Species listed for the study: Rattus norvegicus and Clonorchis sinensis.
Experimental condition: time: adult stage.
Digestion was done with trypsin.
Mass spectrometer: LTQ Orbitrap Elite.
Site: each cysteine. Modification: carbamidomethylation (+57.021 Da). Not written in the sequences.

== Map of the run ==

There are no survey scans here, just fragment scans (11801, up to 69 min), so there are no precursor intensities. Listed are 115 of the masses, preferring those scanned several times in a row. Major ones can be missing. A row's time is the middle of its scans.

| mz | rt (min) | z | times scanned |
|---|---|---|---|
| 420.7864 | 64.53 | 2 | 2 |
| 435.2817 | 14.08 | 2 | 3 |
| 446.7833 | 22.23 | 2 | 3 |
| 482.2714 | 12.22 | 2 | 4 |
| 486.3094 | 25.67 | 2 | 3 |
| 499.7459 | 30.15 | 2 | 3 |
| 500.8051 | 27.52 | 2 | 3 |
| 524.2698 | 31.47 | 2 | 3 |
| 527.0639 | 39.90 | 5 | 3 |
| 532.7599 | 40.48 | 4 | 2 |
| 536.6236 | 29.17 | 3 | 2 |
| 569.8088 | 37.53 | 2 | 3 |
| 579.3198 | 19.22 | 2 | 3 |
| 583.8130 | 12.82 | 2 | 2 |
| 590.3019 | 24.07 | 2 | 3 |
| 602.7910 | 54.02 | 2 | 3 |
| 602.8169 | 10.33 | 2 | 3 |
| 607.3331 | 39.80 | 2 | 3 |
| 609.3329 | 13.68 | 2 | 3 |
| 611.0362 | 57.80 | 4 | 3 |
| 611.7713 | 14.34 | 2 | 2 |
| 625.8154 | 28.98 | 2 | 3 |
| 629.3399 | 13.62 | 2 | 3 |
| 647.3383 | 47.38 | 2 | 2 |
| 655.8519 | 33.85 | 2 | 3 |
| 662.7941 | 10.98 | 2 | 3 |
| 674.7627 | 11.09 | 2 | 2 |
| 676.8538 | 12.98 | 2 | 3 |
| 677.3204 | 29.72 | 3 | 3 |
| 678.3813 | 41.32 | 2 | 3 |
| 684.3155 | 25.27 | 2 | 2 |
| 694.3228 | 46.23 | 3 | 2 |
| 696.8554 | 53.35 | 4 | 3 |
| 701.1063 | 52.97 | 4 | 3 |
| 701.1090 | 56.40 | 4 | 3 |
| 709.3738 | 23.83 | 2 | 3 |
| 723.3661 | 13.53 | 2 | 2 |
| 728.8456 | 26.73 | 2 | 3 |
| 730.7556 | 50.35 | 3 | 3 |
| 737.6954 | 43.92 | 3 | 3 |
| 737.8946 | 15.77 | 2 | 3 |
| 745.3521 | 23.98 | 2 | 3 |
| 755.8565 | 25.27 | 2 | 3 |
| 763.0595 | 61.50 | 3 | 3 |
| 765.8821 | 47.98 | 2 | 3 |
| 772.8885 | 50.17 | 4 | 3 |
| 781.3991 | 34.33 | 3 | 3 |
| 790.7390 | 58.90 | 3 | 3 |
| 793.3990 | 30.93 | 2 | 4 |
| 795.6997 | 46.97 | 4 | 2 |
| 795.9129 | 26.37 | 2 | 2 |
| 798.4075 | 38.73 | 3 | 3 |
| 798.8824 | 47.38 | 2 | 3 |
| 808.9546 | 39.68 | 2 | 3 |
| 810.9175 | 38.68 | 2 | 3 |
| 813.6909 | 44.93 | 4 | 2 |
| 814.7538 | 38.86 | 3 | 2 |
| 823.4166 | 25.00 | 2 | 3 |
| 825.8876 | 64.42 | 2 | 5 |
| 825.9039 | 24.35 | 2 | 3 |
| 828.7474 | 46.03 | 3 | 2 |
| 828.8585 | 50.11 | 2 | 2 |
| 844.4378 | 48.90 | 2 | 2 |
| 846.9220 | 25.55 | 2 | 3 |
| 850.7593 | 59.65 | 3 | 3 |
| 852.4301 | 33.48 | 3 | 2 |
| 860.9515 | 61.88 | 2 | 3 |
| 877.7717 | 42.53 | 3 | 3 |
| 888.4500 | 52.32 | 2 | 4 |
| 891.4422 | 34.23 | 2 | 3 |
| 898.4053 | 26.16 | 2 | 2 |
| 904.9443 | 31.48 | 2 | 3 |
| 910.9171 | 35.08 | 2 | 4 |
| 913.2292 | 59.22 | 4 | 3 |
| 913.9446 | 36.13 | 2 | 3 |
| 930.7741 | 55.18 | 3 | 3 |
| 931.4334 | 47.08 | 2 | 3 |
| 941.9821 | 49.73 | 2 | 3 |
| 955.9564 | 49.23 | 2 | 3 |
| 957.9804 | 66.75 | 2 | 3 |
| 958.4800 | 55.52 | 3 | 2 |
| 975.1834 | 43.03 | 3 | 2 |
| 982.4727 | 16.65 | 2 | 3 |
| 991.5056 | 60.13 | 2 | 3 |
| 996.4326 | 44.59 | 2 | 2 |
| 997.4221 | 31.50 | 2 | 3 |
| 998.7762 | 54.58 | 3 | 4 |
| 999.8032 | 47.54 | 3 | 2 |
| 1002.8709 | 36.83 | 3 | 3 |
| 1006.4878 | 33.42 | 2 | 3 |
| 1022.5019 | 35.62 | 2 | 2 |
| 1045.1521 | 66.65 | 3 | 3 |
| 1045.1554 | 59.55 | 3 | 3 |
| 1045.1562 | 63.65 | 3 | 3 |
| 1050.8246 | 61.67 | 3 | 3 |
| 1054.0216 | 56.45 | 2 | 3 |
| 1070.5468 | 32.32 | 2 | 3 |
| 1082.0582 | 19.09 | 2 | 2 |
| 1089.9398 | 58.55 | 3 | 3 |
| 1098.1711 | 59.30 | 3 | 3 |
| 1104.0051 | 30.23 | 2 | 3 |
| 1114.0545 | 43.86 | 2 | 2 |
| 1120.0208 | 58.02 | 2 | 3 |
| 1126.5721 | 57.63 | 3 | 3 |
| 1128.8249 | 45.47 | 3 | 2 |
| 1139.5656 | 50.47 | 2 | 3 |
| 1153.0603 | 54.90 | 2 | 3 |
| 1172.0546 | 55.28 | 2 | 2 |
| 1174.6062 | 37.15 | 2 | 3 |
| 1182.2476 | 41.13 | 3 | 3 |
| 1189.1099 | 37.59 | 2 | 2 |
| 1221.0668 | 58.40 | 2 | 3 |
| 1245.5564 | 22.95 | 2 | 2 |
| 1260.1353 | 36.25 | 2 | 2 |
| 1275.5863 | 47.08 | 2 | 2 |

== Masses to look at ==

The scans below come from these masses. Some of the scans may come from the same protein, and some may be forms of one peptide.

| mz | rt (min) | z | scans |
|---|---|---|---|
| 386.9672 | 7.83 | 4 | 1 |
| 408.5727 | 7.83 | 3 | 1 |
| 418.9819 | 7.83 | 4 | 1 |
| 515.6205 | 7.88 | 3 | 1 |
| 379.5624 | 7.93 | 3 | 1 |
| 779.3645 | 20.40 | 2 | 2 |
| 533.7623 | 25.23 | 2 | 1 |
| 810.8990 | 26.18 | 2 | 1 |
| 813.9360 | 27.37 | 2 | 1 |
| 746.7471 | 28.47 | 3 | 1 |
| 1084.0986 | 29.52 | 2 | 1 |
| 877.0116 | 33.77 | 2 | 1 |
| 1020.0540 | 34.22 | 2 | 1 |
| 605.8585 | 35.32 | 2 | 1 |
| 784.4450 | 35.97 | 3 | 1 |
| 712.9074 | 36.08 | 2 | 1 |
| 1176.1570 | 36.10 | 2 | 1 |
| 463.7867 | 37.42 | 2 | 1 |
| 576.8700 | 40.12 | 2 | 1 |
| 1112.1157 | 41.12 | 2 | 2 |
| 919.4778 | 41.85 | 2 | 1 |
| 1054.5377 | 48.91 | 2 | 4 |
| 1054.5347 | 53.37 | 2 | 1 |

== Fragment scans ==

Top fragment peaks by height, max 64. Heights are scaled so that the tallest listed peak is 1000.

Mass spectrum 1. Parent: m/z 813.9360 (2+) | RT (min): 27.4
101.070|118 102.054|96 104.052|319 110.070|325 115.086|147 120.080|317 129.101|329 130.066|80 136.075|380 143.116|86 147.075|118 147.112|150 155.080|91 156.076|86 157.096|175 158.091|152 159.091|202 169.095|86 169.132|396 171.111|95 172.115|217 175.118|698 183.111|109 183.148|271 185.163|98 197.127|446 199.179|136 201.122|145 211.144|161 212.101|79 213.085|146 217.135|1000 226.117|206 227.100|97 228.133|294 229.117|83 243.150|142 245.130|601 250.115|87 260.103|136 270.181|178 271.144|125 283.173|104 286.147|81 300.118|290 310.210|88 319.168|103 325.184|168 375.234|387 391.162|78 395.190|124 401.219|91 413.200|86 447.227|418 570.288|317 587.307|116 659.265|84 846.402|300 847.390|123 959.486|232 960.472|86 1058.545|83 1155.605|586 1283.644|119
Candidate: MLVGAPVIGLNDSGGAR
Est. probability: 99%
Source protein: Propionyl-CoA carboxylase beta chain, mitochondrial (CSKR_109497, A0A419PGG0)
Fragment assignments:
a2: 217.14
y1: 175.12
b2: 245.13
y12: 1155.61
y5: 447.23
Imm-M: 104.05
y9: 846.40
VGA internal: 228.13
y10: 959.49
GAP internal: 226.12
LVG internal: 270.18
VGAP internal: 325.18
y1-NH3: 158.09
y8^2: 395.19
b4: 401.22
PVI internal: 310.21
y7-NH3: 659.27
y11: 1058.55
y3-NH3: 286.15

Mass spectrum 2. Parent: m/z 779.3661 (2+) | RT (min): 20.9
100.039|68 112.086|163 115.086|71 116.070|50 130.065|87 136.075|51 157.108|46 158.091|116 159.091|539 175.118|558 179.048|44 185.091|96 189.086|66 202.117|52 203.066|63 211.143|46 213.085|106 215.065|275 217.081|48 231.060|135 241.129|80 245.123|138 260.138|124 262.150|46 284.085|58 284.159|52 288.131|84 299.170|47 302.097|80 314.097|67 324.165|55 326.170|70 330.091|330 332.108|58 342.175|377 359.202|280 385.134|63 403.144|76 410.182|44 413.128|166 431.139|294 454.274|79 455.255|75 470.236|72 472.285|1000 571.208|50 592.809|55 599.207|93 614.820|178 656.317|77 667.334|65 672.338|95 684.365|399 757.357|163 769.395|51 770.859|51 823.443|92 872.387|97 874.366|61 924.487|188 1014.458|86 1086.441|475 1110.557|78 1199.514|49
Candidate: (ac)-GDDTWTRPDLPSR
Est. probability: 99%
Source protein: Cystathionine beta-synthase (CSKR_113696, A0A8T1MXP9)
Fragment assignments:
y4: 472.29
y1: 175.12
Imm-W: 159.09
b9: 1086.44
y6: 684.37
y3-NH3: 342.18
b3: 330.09
b4: 431.14
y3: 359.20
b2: 215.07
y8-NH3: 924.49
y10^2: 614.82
b4-H2O: 413.13
Imm-R-NH3: 112.09
y2-NH3: 245.12
DD internal: 231.06
TW-CO internal: 260.14
y1-NH3: 158.09
PD internal: 213.09
PS internal: 185.09
y11^2: 672.34
b5-H2O: 599.21
y7-NH3: 823.44
TW internal: 288.13
a3: 302.10
y4-H2O: 454.27
y9-NH3: 1110.56
a4: 403.14
y4-NH3: 455.26
TRPD internal: 470.24
PDL internal: 326.17
b1: 100.04
DDT-H2O internal: 314.10
DT-CO internal: 189.09
y6-NH3: 667.33
DD-CO internal: 203.07
b7: 874.37
DDT internal: 332.11
DT internal: 217.08
y2: 262.15
y1-H2O: 157.11
LP internal: 211.14

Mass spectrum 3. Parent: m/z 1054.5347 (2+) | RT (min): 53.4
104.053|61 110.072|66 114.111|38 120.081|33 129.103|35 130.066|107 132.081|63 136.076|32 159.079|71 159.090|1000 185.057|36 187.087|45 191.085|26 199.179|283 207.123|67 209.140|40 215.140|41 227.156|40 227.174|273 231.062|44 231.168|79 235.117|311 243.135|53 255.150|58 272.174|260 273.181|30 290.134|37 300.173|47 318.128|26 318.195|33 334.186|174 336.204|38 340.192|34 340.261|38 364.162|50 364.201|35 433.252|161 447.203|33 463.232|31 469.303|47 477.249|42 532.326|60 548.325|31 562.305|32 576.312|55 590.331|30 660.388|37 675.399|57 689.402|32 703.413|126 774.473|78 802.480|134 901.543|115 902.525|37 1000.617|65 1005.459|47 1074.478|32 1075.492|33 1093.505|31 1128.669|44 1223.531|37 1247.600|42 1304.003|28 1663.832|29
Candidate: LIIEPHVVVQDDDSMWIV
Est. probability: 99%
Source protein: Cystathionine beta-synthase (CSKR_113696, A0A8T1MXP9)
Fragment assignments:
Imm-W: 159.09
PH internal: 235.12
a2: 199.18
b2: 227.17
PHV internal: 334.19
PHVV internal: 433.25
b7: 802.48
b6: 703.41
b8: 901.54
y2: 231.17
PH-CO internal: 207.12
Imm-H: 110.07
b9: 1000.62
Imm-M: 104.05
PHVVV internal: 532.33
IE internal: 243.14
EPH internal: 364.16
b4: 469.30
DD internal: 231.06
b10: 1128.67
IE-CO internal: 215.14
b3: 340.26
HVV internal: 336.20
MW-CO internal: 290.13
EPHV internal: 463.23
MW internal: 318.13

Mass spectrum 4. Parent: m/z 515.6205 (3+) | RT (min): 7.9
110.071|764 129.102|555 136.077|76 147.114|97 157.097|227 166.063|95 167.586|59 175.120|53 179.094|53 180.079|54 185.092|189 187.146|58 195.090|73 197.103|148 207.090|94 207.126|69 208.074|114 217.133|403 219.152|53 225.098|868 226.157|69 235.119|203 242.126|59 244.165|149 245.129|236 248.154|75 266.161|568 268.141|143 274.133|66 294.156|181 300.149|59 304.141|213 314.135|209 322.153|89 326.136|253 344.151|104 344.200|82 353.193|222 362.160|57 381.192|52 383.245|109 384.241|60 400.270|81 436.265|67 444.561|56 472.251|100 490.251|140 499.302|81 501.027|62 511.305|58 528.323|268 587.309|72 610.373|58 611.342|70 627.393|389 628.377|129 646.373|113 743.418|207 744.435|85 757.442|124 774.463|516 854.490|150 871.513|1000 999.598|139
Candidate: SPHSHKPFVQRPK
Est. probability: 99%
Source protein: Cystathionine beta-synthase (CSKR_113696, A0A8T1MXP9)
Fragment assignments:
y7: 871.51
HS internal: 225.10
Imm-H: 110.07
HK internal: 266.16
y1-H2O: 129.10
y6: 774.46
PF-CO internal: 217.13
y5: 627.39
y4: 528.32
PF internal: 245.13
a2: 157.10
SHK internal: 353.19
b3-H2O: 304.14
PH internal: 235.12
b2: 185.09
a3: 294.16
y7-NH3: 854.49
y2: 244.17
HS-CO internal: 197.10
HSHK internal: 490.25
y8: 999.60
y6-NH3: 757.44
y3-NH3: 383.25
y1: 147.11
b3: 322.15
y3: 400.27
y2-H2O: 226.16
y7^2: 436.27
y5-NH3: 610.37
y4-NH3: 511.31
HSH internal: 362.16

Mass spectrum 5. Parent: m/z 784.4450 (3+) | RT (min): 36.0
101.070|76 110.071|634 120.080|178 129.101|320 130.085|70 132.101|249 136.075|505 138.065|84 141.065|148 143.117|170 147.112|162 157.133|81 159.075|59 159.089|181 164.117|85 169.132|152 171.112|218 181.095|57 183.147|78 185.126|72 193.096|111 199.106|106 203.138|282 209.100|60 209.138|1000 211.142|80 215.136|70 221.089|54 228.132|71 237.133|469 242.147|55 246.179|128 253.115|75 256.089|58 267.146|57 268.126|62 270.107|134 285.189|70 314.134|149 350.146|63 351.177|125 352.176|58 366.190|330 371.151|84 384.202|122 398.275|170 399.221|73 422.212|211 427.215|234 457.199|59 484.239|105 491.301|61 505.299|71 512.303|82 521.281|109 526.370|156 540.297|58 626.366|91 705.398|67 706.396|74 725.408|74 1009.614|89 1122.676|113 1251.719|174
Candidate: KGVLKPGDTLIEPTSGNTGLGLAL
Est. probability: 90%
Source protein: Cystathionine beta-synthase (CSKR_113696, A0A8T1MXP9)
Fragment assignments:
y2: 203.14
y1: 132.10
b12: 1251.72
b4: 398.28
b5: 526.37
b11: 1122.68
b12^2: 626.37
b10: 1009.61
b14^2: 725.41
y2-H2O: 185.13
b10^2: 505.30
b3: 285.19

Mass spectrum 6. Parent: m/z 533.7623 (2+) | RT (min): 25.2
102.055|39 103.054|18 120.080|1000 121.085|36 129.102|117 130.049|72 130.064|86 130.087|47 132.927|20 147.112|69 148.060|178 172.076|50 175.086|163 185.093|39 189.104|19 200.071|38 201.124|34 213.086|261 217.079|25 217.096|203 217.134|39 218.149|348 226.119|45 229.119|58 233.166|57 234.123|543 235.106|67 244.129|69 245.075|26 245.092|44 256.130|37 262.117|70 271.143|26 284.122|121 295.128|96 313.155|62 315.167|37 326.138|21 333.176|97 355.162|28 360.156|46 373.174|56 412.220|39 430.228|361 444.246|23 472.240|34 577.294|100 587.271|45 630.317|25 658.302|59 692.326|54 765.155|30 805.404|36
Candidate: NFIDFPDAK
Est. probability: 99%
Source protein: Cystathionine beta-synthase (CSKR_113696, A0A8T1MXP9)
Fragment assignments:
Imm-F: 120.08
a2: 234.12
y4: 430.23
y2: 218.15
PD internal: 213.09
PDA internal: 284.12
y1-H2O: 129.10
y5: 577.29
y3: 333.18
b2: 262.12
y1: 147.11
y6: 692.33
y1-NH3: 130.09
DFP internal: 360.16
b2-NH3: 245.09
PD-CO internal: 185.09
y4-H2O: 412.22
y3-H2O: 315.17
Imm-F iso1: 121.09
y7: 805.40
y2-NH3: 201.12

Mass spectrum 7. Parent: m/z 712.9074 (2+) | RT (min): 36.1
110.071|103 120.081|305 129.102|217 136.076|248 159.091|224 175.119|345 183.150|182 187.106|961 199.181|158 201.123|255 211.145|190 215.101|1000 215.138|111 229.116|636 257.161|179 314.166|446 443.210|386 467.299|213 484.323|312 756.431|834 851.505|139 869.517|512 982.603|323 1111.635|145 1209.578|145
Candidate: DVVELIGNTPLVR
Est. probability: 99%
Source protein: Cystathionine beta-synthase (CSKR_113696, A0A8T1MXP9)
Fragment assignments:
b2: 215.10
a2: 187.11
y7: 756.43
VE internal: 229.12
y8: 869.52
b3: 314.17
b4: 443.21
y1: 175.12
y9: 982.60
y4: 484.32
VE-CO internal: 201.12
y4-NH3: 467.30
PL internal: 211.15
PL-CO internal: 183.15
y2-NH3: 257.16
y10: 1111.64
y8-H2O: 851.51

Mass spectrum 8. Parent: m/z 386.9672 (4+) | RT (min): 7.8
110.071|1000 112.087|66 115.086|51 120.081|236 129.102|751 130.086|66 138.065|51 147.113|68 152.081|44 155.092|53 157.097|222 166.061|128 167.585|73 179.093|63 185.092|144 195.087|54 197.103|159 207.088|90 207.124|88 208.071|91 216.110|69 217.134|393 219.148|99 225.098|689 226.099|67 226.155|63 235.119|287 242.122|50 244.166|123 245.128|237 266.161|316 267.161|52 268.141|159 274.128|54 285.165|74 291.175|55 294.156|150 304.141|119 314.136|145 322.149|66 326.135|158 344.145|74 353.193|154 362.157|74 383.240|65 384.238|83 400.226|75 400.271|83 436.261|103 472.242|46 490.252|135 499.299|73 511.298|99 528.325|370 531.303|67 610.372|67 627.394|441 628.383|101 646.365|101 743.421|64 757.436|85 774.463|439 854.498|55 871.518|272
The same neutral mass as scan 4, in a different charge state and at about the same time. Recurring here: that scan's y1, y2, y3, y4, y5, y6, y7 and y7^2.
Candidate: SPHSHKPFVQRPK
Est. probability: 99%
Source protein: Cystathionine beta-synthase (CSKR_113696, A0A8T1MXP9)
Fragment assignments:
Imm-H: 110.07
y1-H2O: 129.10
HS internal: 225.10
y5: 627.39
y6: 774.46
PF-CO internal: 217.13
y4: 528.33
HK internal: 266.16
PH internal: 235.12
y7: 871.52
PF internal: 245.13
Imm-F: 120.08
a2: 157.10
HS-CO internal: 197.10
SHK internal: 353.19
a3: 294.16
b2: 185.09
HSHK internal: 490.25
y2: 244.17
b3-H2O: 304.14
y7^2: 436.26
y4-NH3: 511.30
HS-H2O internal: 207.09
PH-CO internal: 207.12
y6-NH3: 757.44
VQR internal: 384.24
y3: 400.27
QR internal: 285.17
HSH-H2O internal: 344.15
HSH internal: 362.16
y1: 147.11
HS internal iso1: 226.10
FVQR internal: 531.30
y5-NH3: 610.37
y1-NH3: 130.09
Imm-R-NH3: 112.09
b3: 322.15
y3-NH3: 383.24
y2-H2O: 226.16
y7^3: 291.18
y7-NH3: 854.50

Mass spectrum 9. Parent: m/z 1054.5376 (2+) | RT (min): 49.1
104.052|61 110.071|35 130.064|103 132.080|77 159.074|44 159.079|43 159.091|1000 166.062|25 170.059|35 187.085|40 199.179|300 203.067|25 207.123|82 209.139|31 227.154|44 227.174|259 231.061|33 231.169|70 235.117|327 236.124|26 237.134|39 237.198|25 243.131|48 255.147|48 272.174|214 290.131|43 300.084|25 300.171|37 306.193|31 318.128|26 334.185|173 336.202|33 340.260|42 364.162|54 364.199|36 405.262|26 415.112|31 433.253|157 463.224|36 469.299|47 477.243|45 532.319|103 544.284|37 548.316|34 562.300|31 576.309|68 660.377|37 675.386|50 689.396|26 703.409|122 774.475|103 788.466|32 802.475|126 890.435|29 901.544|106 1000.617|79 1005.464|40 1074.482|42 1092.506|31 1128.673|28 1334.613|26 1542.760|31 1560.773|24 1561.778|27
Same precursor as scan 3, but 4 min earlier. Recurring here: that scan's b3, b4, b6, b7, b8, b9, b10 and y2.
Candidate: LIIEPHVVVQDDDSMWIV
Est. probability: 99%
Source protein: Cystathionine beta-synthase (CSKR_113696, A0A8T1MXP9)
Fragment assignments:
Imm-W: 159.09
PH internal: 235.12
a2: 199.18
b2: 227.17
WI-CO internal: 272.17
PHV internal: 334.19
PHVV internal: 433.25
b7: 802.48
b6: 703.41
b8: 901.54
PHVVV internal: 532.32
PH-CO internal: 207.12
b9: 1000.62
y2: 231.17
Imm-M: 104.05
EPH internal: 364.16
IE internal: 243.13
b4: 469.30
IEPH internal: 477.24
b3: 340.26
HV internal: 237.13
PHVVVQ internal: 660.38
WI internal: 300.17
EPHV internal: 463.22
Imm-H: 110.07
DD internal: 231.06
HVV internal: 336.20
HV-CO internal: 209.14
b14-H2O: 1542.76
b10: 1128.67
b14 iso1: 1561.78
b14: 1560.77

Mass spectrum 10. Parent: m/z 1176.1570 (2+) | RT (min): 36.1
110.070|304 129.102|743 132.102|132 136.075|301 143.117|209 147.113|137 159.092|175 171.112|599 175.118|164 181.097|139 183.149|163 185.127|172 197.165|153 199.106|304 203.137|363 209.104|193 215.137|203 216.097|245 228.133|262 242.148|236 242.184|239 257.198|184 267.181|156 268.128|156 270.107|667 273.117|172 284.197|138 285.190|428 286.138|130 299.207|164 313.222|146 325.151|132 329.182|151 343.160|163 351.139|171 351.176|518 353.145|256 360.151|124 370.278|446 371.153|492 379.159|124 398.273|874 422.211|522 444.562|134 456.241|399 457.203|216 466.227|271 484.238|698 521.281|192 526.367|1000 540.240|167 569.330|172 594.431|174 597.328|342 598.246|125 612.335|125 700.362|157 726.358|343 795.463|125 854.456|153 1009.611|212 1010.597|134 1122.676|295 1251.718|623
Same neutral mass as scan 5, at another charge and at about the same time. Shared peaks include scan 5's b3, b4, b5, b10, b11, b12, y1 and y2.
Candidate: KGVLKPGDTLIEPTSGNTGLGLAL
Est. probability: 90%
Source protein: Cystathionine beta-synthase (CSKR_113696, A0A8T1MXP9)
Fragment assignments:
b5: 526.37
b4: 398.27
PGDTL internal: 484.24
PGD internal: 270.11
b12: 1251.72
PGDT internal: 371.15
a4: 370.28
b3: 285.19
y2: 203.14
b11: 1122.68
GLG internal: 228.13
GLA internal: 242.15
PTSGN internal: 457.20
b10: 1009.61
a3: 257.20
y2-H2O: 185.13
GNT internal: 273.12
PTSG internal: 343.16
PTS-H2O internal: 268.13
b3-H2O: 267.18
b17^2: 854.46
TGLG internal: 329.18
LGL internal: 284.20
y1: 132.10
PTS internal: 286.14
b8: 795.46
TSGN internal: 360.15

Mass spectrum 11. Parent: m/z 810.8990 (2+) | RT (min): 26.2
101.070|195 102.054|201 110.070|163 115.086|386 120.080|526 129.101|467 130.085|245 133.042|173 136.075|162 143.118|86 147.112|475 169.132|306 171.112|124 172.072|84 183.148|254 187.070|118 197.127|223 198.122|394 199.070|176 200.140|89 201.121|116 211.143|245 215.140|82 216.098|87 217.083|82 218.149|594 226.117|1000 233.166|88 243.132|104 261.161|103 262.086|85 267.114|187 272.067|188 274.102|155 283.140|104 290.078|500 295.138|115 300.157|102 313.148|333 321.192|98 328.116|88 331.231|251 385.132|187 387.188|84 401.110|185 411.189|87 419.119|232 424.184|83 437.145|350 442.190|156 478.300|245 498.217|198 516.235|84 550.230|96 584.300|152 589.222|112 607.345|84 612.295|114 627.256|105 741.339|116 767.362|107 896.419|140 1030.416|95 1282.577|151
Candidate: IPQSEGLECEFLAK
Est. probability: 99%
Source protein: Cystathionine beta-synthase (CSKR_113696, A0A8T1MXP9)
Fragment assignments:
y2: 218.15
Imm-F: 120.08
y1: 147.11
y1-H2O: 129.10
CEF internal: 437.15
PQS internal: 313.15
a2: 183.15
y3: 331.23
y1-NH3: 130.09
b2: 211.14
y4: 478.30
ECE internal: 419.12
Imm-E: 102.05
Imm-Q: 101.07
ECE-H2O internal: 401.11
Imm-C(cam): 133.04
PQSE internal: 442.19
SEG internal: 274.10
a6: 584.30
y7: 896.42
y2-NH3: 201.12
PQS-H2O internal: 295.14
b6: 612.30
b3-H2O: 321.19
CEFL internal: 550.23
y2-H2O: 200.14
y5: 607.35
SEGL internal: 387.19

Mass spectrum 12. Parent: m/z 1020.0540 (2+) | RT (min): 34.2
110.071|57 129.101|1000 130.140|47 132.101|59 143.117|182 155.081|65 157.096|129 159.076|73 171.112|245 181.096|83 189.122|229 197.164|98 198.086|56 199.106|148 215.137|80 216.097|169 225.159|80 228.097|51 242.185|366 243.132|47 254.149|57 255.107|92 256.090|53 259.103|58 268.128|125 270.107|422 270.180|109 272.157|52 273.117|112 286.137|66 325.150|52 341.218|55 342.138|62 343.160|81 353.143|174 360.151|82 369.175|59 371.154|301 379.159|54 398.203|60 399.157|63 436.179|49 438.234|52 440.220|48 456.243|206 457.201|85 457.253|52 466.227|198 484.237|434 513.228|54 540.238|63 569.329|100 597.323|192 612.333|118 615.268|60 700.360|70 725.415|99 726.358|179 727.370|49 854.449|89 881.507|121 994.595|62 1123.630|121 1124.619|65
Candidate: GVLKPGDTLIEPTSGNTGLGL
Est. probability: 90%
Source protein: Cystathionine beta-synthase (CSKR_113696, A0A8T1MXP9)
Fragment assignments:
a2: 129.10
PGDTL internal: 484.24
PGD internal: 270.11
a3: 242.19
PGDT internal: 371.15
y2-H2O: 171.11
y2: 189.12
PGDTLI internal: 597.32
b2: 157.10
PTS-H2O internal: 268.13
b9: 881.51
b11: 1123.63
GNT internal: 273.12
b3: 270.18
GNT-H2O internal: 255.11
PTSGN internal: 457.20
TSGN internal: 360.15
PTSG internal: 343.16
y8-H2O: 700.36
PTS internal: 286.14
b10: 994.60
KPGD internal: 398.20
y1: 132.10
SGN internal: 259.10
TGL-H2O internal: 254.15
y4-H2O: 341.22
TGL internal: 272.16

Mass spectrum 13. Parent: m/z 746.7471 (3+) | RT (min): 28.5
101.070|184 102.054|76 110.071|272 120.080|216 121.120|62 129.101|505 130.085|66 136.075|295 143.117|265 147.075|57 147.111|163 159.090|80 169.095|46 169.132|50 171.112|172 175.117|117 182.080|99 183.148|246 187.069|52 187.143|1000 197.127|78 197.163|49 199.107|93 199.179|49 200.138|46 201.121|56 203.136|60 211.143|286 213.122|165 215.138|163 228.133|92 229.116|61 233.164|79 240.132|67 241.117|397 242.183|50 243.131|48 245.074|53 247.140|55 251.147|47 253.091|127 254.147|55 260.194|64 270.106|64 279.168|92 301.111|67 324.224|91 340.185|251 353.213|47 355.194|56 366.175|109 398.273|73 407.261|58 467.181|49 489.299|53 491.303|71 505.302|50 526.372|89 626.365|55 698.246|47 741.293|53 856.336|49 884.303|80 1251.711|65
Against scan 10, the neutral mass is about 113.08 Da lighter. Shared peaks include scan 10's b4, b5 and b12.
Candidate: KGVLKPGDTLIEPTSGNTGLGLA
Est. probability: 60%
Source protein: Cystathionine beta-synthase (CSKR_113696, A0A8T1MXP9), if the peptide is right
Fragment assignments:
b5: 526.37
Imm-E: 102.05
b4: 398.27
b12: 1251.71
y2: 203.14
b12^2: 626.37
b10^2: 505.30
b2-NH3: 169.10

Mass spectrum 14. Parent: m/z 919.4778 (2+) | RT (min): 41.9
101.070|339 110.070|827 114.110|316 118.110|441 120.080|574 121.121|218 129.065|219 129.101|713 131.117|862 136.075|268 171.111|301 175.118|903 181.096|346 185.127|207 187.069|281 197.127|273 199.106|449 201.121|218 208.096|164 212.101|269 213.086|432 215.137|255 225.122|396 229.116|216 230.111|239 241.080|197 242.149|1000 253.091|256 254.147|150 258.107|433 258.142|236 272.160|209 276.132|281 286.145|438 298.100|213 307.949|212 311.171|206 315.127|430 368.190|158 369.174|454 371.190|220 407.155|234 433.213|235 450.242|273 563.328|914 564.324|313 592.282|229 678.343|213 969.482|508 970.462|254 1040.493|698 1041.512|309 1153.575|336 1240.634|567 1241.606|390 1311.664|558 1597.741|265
Candidate: IQEGVASLAGYADIFQR
Est. probability: 99%
Source protein: Propionyl-CoA carboxylase beta chain, mitochondrial (CSKR_109497, A0A419PGG0)
Fragment assignments:
b2: 242.15
y4: 563.33
y1: 175.12
Imm-F: 120.08
y11: 1240.63
y12: 1311.66
y8: 969.48
QEG internal: 315.13
b2-NH3: 225.12
Imm-Q: 101.07
y3: 450.24
Imm-Y: 136.08
VAS internal: 258.14
y3-NH3: 433.21
GYAD internal: 407.16
b3: 371.19
ASL internal: 272.16
ASL-H2O internal: 254.15

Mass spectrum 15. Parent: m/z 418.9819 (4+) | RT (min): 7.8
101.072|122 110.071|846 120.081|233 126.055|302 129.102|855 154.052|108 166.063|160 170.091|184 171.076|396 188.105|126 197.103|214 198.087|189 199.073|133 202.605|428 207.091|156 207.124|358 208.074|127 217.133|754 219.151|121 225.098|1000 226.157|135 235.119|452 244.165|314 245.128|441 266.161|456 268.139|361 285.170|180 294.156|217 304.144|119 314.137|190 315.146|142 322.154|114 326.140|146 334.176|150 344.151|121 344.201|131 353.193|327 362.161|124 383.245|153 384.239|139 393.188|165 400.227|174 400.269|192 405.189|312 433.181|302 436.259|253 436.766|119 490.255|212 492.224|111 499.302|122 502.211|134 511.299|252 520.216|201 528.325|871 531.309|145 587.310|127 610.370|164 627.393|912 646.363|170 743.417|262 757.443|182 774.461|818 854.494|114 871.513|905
Compared with scan 8, this peptide measures about 128.06 Da heavier. The peaks in common include that scan's y2, y3, y4, y5, y6, y7 and y7^2.
Candidate: QSPHSHKPFVQRPK
Est. probability: 90%
Source protein: Cystathionine beta-synthase (CSKR_113696, A0A8T1MXP9)
Fragment assignments:
HS internal: 225.10
y5: 627.39
y7: 871.51
y4: 528.33
y1-H2O: 129.10
Imm-H: 110.07
y6: 774.46
PF-CO internal: 217.13
HK internal: 266.16
PH internal: 235.12
PF internal: 245.13
b7^3: 268.14
PH-CO internal: 207.12
SHK internal: 353.19
y2: 244.17
b4-NH3: 433.18
y7^2: 436.26
y4-NH3: 511.30
Imm-F: 120.08
HS-CO internal: 197.10
b5-NH3: 520.22
y3: 400.27
b2-H2O: 198.09
b7-NH3^2: 393.19
y5-NH3: 610.37
b2-NH3: 199.07
a2: 188.11
a1: 101.07
y7-NH3: 854.49

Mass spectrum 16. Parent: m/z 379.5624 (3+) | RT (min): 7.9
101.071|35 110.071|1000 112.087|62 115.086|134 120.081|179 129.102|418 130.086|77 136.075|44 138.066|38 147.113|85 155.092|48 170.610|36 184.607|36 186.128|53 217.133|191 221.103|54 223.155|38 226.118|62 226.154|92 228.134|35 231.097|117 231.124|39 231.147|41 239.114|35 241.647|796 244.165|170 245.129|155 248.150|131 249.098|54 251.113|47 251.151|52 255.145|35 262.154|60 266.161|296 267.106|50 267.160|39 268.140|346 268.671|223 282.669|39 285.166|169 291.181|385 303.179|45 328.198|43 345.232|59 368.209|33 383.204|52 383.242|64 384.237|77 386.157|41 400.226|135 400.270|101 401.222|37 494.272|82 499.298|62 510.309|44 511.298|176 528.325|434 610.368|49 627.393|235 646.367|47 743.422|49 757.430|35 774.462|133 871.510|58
Compared with scan 4, this peptide measures about 408.17 Da lighter. Recurring here: scan 4's y1, y2, y3, y4, y5, y6 and y7.
Candidate: HKPFVQRPK
Est. probability: 99%
Source protein: Cystathionine beta-synthase (CSKR_113696, A0A8T1MXP9)
Fragment assignments:
Imm-H: 110.07
y4: 528.33
y1-H2O: 129.10
b2: 266.16
y5: 627.39
Imm-F: 120.08
y4-NH3: 511.30
y2: 244.17
y6: 774.46
b2-H2O: 248.15
y3: 400.27
y2-H2O: 226.15
y1: 147.11
y1-NH3: 130.09
VQR internal: 384.24
y3-NH3: 383.24
Imm-R-NH3: 112.09
y7: 871.51
y5-NH3: 610.37
y6-NH3: 757.43
Imm-Q: 101.07

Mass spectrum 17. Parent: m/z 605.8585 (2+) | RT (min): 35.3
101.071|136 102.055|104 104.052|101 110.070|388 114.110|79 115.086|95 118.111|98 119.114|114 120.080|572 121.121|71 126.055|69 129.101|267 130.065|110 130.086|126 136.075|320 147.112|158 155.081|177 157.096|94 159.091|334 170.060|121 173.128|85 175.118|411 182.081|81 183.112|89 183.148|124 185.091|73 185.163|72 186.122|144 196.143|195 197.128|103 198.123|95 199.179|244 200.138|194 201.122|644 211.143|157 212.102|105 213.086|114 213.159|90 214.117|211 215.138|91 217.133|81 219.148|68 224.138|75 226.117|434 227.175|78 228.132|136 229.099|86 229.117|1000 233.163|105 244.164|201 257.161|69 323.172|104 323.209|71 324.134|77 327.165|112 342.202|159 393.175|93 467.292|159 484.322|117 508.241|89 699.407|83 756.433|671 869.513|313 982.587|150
Compared with scan 7, the neutral mass is about 214.10 Da lighter. The peaks in common include that scan's y1, y4, y7, y8 and y9. Shifted by that mass: scan 7's b4 to 229.12 (b2 here).
Candidate: VELIGNTPLVR
Est. probability: 99%
Source protein: Cystathionine beta-synthase (CSKR_113696, A0A8T1MXP9)
Fragment assignments:
b2: 229.12
y7: 756.43
a2: 201.12
y1: 175.12
y8: 869.51
y4-NH3: 467.29
b3: 342.20
y9: 982.59
y4: 484.32
Imm-E: 102.06
y6: 699.41
y2-NH3: 257.16

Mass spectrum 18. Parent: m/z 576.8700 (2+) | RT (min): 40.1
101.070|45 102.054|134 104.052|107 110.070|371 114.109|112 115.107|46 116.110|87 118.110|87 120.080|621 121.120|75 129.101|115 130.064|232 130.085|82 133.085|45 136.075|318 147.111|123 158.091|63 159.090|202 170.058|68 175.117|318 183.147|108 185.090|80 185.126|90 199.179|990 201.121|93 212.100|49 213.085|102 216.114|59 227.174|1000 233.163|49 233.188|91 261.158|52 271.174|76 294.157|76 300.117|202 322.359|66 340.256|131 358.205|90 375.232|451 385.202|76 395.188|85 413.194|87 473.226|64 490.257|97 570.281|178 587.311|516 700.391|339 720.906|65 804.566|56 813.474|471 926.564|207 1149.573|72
Candidate: LLIILPDSIR
Est. probability: 99%
Source protein: Cystathionine beta-synthase (CSKR_113696, A0A8T1MXP9)
Fragment assignments:
b2: 227.17
a2: 199.18
y5: 587.31
y7: 813.47
y3: 375.23
y6: 700.39
y1: 175.12
y8: 926.56
PDS internal: 300.12
y5-NH3: 570.28
b3: 340.26
PD internal: 213.09
y4: 490.26
SI internal: 201.12
y3-NH3: 358.21
PD-CO internal: 185.09
y5^2: 294.16
y2-NH3: 271.17
y4-NH3: 473.23
y1-NH3: 158.09

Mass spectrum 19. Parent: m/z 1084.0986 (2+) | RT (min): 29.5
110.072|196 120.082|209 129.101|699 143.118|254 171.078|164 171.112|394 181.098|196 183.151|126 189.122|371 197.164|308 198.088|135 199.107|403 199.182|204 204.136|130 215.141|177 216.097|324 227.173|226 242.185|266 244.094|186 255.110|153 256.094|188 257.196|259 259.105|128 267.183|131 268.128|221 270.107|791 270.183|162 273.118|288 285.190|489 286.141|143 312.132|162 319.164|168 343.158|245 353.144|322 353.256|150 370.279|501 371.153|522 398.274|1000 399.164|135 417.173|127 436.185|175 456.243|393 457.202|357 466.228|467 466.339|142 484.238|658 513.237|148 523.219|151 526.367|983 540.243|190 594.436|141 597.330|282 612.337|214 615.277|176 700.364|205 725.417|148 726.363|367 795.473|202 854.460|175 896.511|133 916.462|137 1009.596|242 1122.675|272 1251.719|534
Against scan 12, the neutral mass is about 128.09 Da heavier. Recurring here: scan 12's y2. Shifted by that mass: scan 12's b2 to 285.19 (b3 here), b3 to 398.27 (b4 here), b9 to 1009.60 (b10 here), b10 to 1122.68 (b11 here), b11 to 1251.72 (b12 here).
Candidate: KGVLKPGDTLIEPTSGNTGLGL
Est. probability: 99%
Source protein: Cystathionine beta-synthase (CSKR_113696, A0A8T1MXP9)
Fragment assignments:
b4: 398.27
b5: 526.37
PGD internal: 270.11
PGDTL internal: 484.24
b12: 1251.72
PGDT internal: 371.15
a4: 370.28
b3: 285.19
y2-H2O: 171.11
y2: 189.12
PTSGN internal: 457.20
GNT internal: 273.12
b11: 1122.68
a3: 257.20
PTSG internal: 343.16
b10: 1009.60
y8-H2O: 700.36
b8: 795.47
b17^2: 854.46
b14^2: 725.42
y10: 916.46
b9: 896.51
b3-H2O: 267.18

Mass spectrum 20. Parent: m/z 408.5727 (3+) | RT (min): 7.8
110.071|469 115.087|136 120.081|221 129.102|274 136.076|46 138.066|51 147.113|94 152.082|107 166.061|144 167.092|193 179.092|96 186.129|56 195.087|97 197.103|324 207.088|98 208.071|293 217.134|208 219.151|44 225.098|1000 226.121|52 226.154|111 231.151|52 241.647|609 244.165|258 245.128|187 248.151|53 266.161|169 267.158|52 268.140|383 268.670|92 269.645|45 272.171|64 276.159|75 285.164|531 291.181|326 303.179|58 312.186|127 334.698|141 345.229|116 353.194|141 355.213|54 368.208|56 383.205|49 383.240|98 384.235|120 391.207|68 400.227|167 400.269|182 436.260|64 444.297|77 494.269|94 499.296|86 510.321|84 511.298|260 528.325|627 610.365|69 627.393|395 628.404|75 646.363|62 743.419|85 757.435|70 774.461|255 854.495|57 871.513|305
Relative to scan 16, this peptide measures about 87.03 Da heavier. Recurring here: that scan's y1, y2, y3, y4, y5, y6 and y7. Moved by the same mass: that scan's b2 to 353.19 (b3 here).
Candidate: SHKPFVQRPK
Est. probability: 99%
Source protein: Cystathionine beta-synthase (CSKR_113696, A0A8T1MXP9)
Fragment assignments:
b2: 225.10
y4: 528.33
QR internal: 285.16
Imm-H: 110.07
y5: 627.39
a2: 197.10
y7: 871.51
y1-H2O: 129.10
y4-NH3: 511.30
y2: 244.17
y6: 774.46
Imm-F: 120.08
PF-CO internal: 217.13
PF internal: 245.13
y3: 400.27
HK internal: 266.16
b3: 353.19
VQR internal: 384.24
y2-H2O: 226.15
b2-H2O: 207.09
y3-NH3: 383.24
y1: 147.11
y6-NH3: 757.44
y5-NH3: 610.37
y7^2: 436.26
y7-NH3: 854.50

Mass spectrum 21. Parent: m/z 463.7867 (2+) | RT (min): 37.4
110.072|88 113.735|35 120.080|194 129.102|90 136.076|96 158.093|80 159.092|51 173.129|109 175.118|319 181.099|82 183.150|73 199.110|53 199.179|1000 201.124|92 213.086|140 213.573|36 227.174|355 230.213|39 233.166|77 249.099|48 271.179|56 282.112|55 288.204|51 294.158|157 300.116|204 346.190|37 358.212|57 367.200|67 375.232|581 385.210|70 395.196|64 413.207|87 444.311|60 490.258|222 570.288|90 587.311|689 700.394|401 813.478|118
Compared with scan 18, this peptide measures about 226.17 Da lighter. Shared peaks include scan 18's b2, y1, y3, y4, y5, y5^2, y6 and y7.
Candidate: IILPDSIR
Est. probability: 99%
Source protein: Cystathionine beta-synthase (CSKR_113696, A0A8T1MXP9)
Fragment assignments:
a2: 199.18
y5: 587.31
y3: 375.23
y6: 700.39
b2: 227.17
y1: 175.12
y4: 490.26
PDS internal: 300.12
y5^2: 294.16
PD internal: 213.09
y7: 813.48
y5-NH3: 570.29
y1-NH3: 158.09
y2: 288.20

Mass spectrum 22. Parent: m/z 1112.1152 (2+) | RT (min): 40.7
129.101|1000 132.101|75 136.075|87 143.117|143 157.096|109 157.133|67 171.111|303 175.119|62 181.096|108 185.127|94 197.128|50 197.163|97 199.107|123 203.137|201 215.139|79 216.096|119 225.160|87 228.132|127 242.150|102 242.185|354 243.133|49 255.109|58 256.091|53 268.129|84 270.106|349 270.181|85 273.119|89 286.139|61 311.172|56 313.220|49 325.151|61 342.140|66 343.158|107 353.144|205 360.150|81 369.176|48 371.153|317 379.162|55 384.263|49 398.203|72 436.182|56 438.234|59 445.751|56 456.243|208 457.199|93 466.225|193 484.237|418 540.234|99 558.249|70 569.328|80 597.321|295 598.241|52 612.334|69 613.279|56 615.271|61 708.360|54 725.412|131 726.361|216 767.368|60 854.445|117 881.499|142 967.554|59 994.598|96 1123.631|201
Relative to scan 10, this peptide measures about 128.08 Da lighter. Recurring here: that scan's y1 and y2. Shifted by that mass: scan 10's b11 to 994.60 (b10 here), b12 to 1123.63 (b11 here).
Candidate: GVLKPGDTLIEPTSGNTGLGLAL
Est. probability: 80%
Source protein: Cystathionine beta-synthase (CSKR_113696, A0A8T1MXP9), if the peptide is right
Fragment assignments:
a2: 129.10
PGDTL internal: 484.24
a3: 242.19
PGD internal: 270.11
PGDT internal: 371.15
PGDTLI internal: 597.32
y2: 203.14
b11: 1123.63
b9: 881.50
GLG internal: 228.13
b2: 157.10
PTSG internal: 343.16
GLA internal: 242.15
b10: 994.60
y2-H2O: 185.13
PTSGN internal: 457.20
GNT internal: 273.12
b3: 270.18
PTS-H2O internal: 268.13
TSGN internal: 360.15
y1: 132.10
KPGD internal: 398.20
PTSGNT internal: 558.25
PTS internal: 286.14
GNT-H2O internal: 255.11

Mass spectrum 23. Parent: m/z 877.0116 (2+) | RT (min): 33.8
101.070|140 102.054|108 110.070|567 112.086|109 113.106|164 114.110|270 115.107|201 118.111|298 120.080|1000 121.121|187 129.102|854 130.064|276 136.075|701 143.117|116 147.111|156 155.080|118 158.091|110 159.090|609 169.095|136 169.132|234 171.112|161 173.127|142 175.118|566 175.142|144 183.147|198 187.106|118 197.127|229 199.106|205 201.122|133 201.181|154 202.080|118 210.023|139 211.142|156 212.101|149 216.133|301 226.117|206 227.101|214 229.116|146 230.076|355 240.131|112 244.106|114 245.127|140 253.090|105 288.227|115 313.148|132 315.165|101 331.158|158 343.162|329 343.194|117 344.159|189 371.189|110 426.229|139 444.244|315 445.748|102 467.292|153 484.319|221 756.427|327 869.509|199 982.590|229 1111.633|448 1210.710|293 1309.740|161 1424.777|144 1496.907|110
Compared with scan 7, this peptide measures about 328.21 Da heavier. Recurring here: that scan's y1, y4, y7, y8, y9 and y10.
Candidate: ISKDVVELIGNTPLVR
Est. probability: 99%
Source protein: Cystathionine beta-synthase (CSKR_113696, A0A8T1MXP9)
Fragment assignments:
y1: 175.12
y10: 1111.63
y7: 756.43
b4: 444.24
y11: 1210.71
y9: 982.59
y4: 484.32
y8: 869.51
SKD internal: 331.16
y4-NH3: 467.29
y13: 1424.78
a2: 173.13
b4-H2O: 426.23
b2: 201.12
NTP internal: 313.15
KDV internal: 343.19
y1-NH3: 158.09
Imm-R-NH3: 112.09
Imm-E: 102.05

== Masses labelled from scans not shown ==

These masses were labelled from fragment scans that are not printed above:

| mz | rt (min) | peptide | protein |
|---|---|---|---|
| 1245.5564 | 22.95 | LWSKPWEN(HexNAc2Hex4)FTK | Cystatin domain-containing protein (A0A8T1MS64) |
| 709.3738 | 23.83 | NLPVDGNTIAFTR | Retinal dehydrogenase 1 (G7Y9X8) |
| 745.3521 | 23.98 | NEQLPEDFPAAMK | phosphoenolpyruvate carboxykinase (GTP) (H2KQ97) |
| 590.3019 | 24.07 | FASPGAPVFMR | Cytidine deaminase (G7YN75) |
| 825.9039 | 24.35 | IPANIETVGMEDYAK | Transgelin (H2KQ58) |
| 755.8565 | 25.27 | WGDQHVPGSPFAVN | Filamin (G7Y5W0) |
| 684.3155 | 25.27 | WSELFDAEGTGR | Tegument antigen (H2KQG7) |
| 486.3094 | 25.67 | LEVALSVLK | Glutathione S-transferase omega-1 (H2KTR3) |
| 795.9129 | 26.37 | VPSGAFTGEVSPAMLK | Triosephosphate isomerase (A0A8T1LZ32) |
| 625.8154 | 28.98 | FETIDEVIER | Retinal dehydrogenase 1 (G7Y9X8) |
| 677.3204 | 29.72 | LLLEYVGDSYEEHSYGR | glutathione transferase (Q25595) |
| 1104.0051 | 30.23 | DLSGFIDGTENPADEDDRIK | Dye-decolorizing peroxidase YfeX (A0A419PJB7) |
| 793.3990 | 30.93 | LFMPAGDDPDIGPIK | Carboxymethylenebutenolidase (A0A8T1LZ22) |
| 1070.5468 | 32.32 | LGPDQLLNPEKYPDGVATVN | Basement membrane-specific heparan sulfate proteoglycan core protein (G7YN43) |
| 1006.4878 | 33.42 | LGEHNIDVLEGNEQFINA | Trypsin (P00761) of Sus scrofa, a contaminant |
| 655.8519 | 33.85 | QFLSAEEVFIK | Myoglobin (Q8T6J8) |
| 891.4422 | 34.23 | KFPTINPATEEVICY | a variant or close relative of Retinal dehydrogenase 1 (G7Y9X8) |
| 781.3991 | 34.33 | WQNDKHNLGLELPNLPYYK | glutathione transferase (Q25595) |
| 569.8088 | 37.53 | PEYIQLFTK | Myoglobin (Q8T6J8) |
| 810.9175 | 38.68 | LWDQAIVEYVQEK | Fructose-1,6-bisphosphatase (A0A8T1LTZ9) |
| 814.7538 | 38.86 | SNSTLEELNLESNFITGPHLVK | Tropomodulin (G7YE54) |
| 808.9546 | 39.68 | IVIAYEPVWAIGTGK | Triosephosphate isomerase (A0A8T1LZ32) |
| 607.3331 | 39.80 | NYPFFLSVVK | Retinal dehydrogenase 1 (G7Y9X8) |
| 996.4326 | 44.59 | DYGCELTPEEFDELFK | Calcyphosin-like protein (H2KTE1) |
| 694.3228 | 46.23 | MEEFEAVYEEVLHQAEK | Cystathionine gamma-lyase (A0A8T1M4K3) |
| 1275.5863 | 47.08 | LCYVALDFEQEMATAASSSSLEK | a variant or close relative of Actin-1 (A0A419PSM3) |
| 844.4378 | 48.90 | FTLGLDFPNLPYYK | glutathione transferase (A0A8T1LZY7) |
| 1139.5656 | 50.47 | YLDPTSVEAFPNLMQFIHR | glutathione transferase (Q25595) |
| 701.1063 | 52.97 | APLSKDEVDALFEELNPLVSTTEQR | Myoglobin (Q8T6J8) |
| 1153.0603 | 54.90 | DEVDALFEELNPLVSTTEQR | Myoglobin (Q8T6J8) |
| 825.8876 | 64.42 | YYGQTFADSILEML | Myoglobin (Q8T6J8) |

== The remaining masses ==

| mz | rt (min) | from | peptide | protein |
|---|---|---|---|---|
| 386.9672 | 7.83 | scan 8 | SPHSHKPFVQRPK | Cystathionine beta-synthase (A0A8T1MXP9) |
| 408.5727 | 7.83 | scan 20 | SHKPFVQRPK | Cystathionine beta-synthase (A0A8T1MXP9) |
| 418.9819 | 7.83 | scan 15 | QSPHSHKPFVQRPK | Cystathionine beta-synthase (A0A8T1MXP9) |
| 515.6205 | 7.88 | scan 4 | SPHSHKPFVQRPK | Cystathionine beta-synthase (A0A8T1MXP9) |
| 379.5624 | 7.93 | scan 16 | HKPFVQRPK | Cystathionine beta-synthase (A0A8T1MXP9) |
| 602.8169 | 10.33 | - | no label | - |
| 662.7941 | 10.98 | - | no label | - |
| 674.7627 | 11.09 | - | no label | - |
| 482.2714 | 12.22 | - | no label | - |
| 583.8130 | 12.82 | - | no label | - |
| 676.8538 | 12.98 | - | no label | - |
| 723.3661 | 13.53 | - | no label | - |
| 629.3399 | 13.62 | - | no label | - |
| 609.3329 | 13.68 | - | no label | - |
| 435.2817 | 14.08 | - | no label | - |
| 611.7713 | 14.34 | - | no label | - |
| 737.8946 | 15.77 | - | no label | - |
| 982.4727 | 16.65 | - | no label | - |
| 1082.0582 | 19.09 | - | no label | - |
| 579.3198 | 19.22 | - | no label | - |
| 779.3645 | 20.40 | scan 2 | (ac)-GDDTWTRPDLPSR | Cystathionine beta-synthase (A0A8T1MXP9) |
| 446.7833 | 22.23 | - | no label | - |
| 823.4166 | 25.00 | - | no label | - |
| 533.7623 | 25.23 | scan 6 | NFIDFPDAK | Cystathionine beta-synthase (A0A8T1MXP9) |
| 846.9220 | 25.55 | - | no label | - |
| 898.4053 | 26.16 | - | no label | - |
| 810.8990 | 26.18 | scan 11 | IPQSEGLECEFLAK | Cystathionine beta-synthase (A0A8T1MXP9) |
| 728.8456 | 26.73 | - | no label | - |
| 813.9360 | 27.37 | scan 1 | MLVGAPVIGLNDSGGAR | Propionyl-CoA carboxylase beta chain, mitochondrial (A0A419PGG0) |
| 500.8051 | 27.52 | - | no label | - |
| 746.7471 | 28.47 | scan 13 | KGVLKPGDTLIEPTSGNTGLGLA (uncertain) | Cystathionine beta-synthase (A0A8T1MXP9), if the peptide is right |
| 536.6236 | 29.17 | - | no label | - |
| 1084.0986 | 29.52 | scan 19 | KGVLKPGDTLIEPTSGNTGLGL | Cystathionine beta-synthase (A0A8T1MXP9) |
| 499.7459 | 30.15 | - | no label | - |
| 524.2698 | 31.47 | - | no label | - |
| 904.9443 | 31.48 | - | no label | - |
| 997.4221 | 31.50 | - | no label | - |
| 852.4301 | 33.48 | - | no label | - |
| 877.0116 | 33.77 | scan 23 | ISKDVVELIGNTPLVR | Cystathionine beta-synthase (A0A8T1MXP9) |
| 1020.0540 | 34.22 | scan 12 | GVLKPGDTLIEPTSGNTGLGL | Cystathionine beta-synthase (A0A8T1MXP9) |
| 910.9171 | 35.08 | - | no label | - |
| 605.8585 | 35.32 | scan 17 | VELIGNTPLVR | Cystathionine beta-synthase (A0A8T1MXP9) |
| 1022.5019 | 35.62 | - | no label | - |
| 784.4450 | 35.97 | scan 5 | KGVLKPGDTLIEPTSGNTGLGLAL | Cystathionine beta-synthase (A0A8T1MXP9) |
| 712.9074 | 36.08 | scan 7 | DVVELIGNTPLVR | Cystathionine beta-synthase (A0A8T1MXP9) |
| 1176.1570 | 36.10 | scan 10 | KGVLKPGDTLIEPTSGNTGLGLAL | Cystathionine beta-synthase (A0A8T1MXP9) |
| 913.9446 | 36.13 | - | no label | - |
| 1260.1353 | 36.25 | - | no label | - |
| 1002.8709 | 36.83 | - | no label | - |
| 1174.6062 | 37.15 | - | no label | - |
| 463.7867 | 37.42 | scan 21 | IILPDSIR | Cystathionine beta-synthase (A0A8T1MXP9) |
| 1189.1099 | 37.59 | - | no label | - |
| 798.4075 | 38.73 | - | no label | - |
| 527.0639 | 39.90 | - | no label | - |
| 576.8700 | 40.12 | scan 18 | LLIILPDSIR | Cystathionine beta-synthase (A0A8T1MXP9) |
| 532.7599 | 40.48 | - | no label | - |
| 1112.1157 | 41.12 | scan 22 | GVLKPGDTLIEPTSGNTGLGLAL (uncertain) | Cystathionine beta-synthase (A0A8T1MXP9), if the peptide is right |
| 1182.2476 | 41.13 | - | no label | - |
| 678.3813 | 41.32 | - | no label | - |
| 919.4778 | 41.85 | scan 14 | IQEGVASLAGYADIFQR | Propionyl-CoA carboxylase beta chain, mitochondrial (A0A419PGG0) |
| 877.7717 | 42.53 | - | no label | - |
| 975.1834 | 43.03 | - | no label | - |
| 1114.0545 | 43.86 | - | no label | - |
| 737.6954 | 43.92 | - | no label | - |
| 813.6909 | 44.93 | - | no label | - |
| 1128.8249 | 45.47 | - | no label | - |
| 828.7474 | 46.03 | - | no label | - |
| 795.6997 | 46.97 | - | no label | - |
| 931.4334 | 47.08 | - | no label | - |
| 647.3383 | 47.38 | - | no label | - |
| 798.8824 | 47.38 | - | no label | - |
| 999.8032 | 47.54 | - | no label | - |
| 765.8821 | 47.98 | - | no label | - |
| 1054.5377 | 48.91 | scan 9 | LIIEPHVVVQDDDSMWIV | Cystathionine beta-synthase (A0A8T1MXP9) |
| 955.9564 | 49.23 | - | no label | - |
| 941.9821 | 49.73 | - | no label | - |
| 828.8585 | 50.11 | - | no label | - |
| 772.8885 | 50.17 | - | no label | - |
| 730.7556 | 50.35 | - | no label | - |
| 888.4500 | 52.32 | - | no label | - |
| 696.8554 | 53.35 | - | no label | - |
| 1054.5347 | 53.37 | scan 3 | LIIEPHVVVQDDDSMWIV | Cystathionine beta-synthase (A0A8T1MXP9) |
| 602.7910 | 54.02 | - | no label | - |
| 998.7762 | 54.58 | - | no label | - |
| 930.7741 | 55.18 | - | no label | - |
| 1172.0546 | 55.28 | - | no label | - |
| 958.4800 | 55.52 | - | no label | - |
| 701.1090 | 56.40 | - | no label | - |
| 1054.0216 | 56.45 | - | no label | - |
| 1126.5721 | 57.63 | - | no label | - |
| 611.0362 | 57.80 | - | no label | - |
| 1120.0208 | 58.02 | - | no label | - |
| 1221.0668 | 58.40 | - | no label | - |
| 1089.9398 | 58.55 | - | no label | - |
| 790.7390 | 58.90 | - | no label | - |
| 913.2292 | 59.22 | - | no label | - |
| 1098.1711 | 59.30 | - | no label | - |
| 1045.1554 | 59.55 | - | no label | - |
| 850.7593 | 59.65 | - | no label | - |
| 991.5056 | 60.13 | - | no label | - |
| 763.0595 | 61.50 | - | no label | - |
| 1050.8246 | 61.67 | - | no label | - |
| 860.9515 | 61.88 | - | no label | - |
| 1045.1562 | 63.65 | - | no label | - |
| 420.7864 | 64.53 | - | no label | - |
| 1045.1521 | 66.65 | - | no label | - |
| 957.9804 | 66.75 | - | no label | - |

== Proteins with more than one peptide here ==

- Scans 1 and 14: 2 peptides of Propionyl-CoA carboxylase beta chain, mitochondrial (CSKR_109497, A0A419PGG0). These scans cover residues 183-216 of its 574 residues.
- Scans 2, 3, 4, 5, 6, 7, 8, 9, 10, 11, 12, 15, 16, 17, 18, 19, 20, 21 and 23: 16 peptides of Cystathionine beta-synthase (CSKR_113696, A0A8T1MXP9). These scans cover residues 2-14, 25-54, 58-71, 96-119, 338-347, 363-371 and 474-491 of its 504 residues. Scans 13 and 22 may belong here too.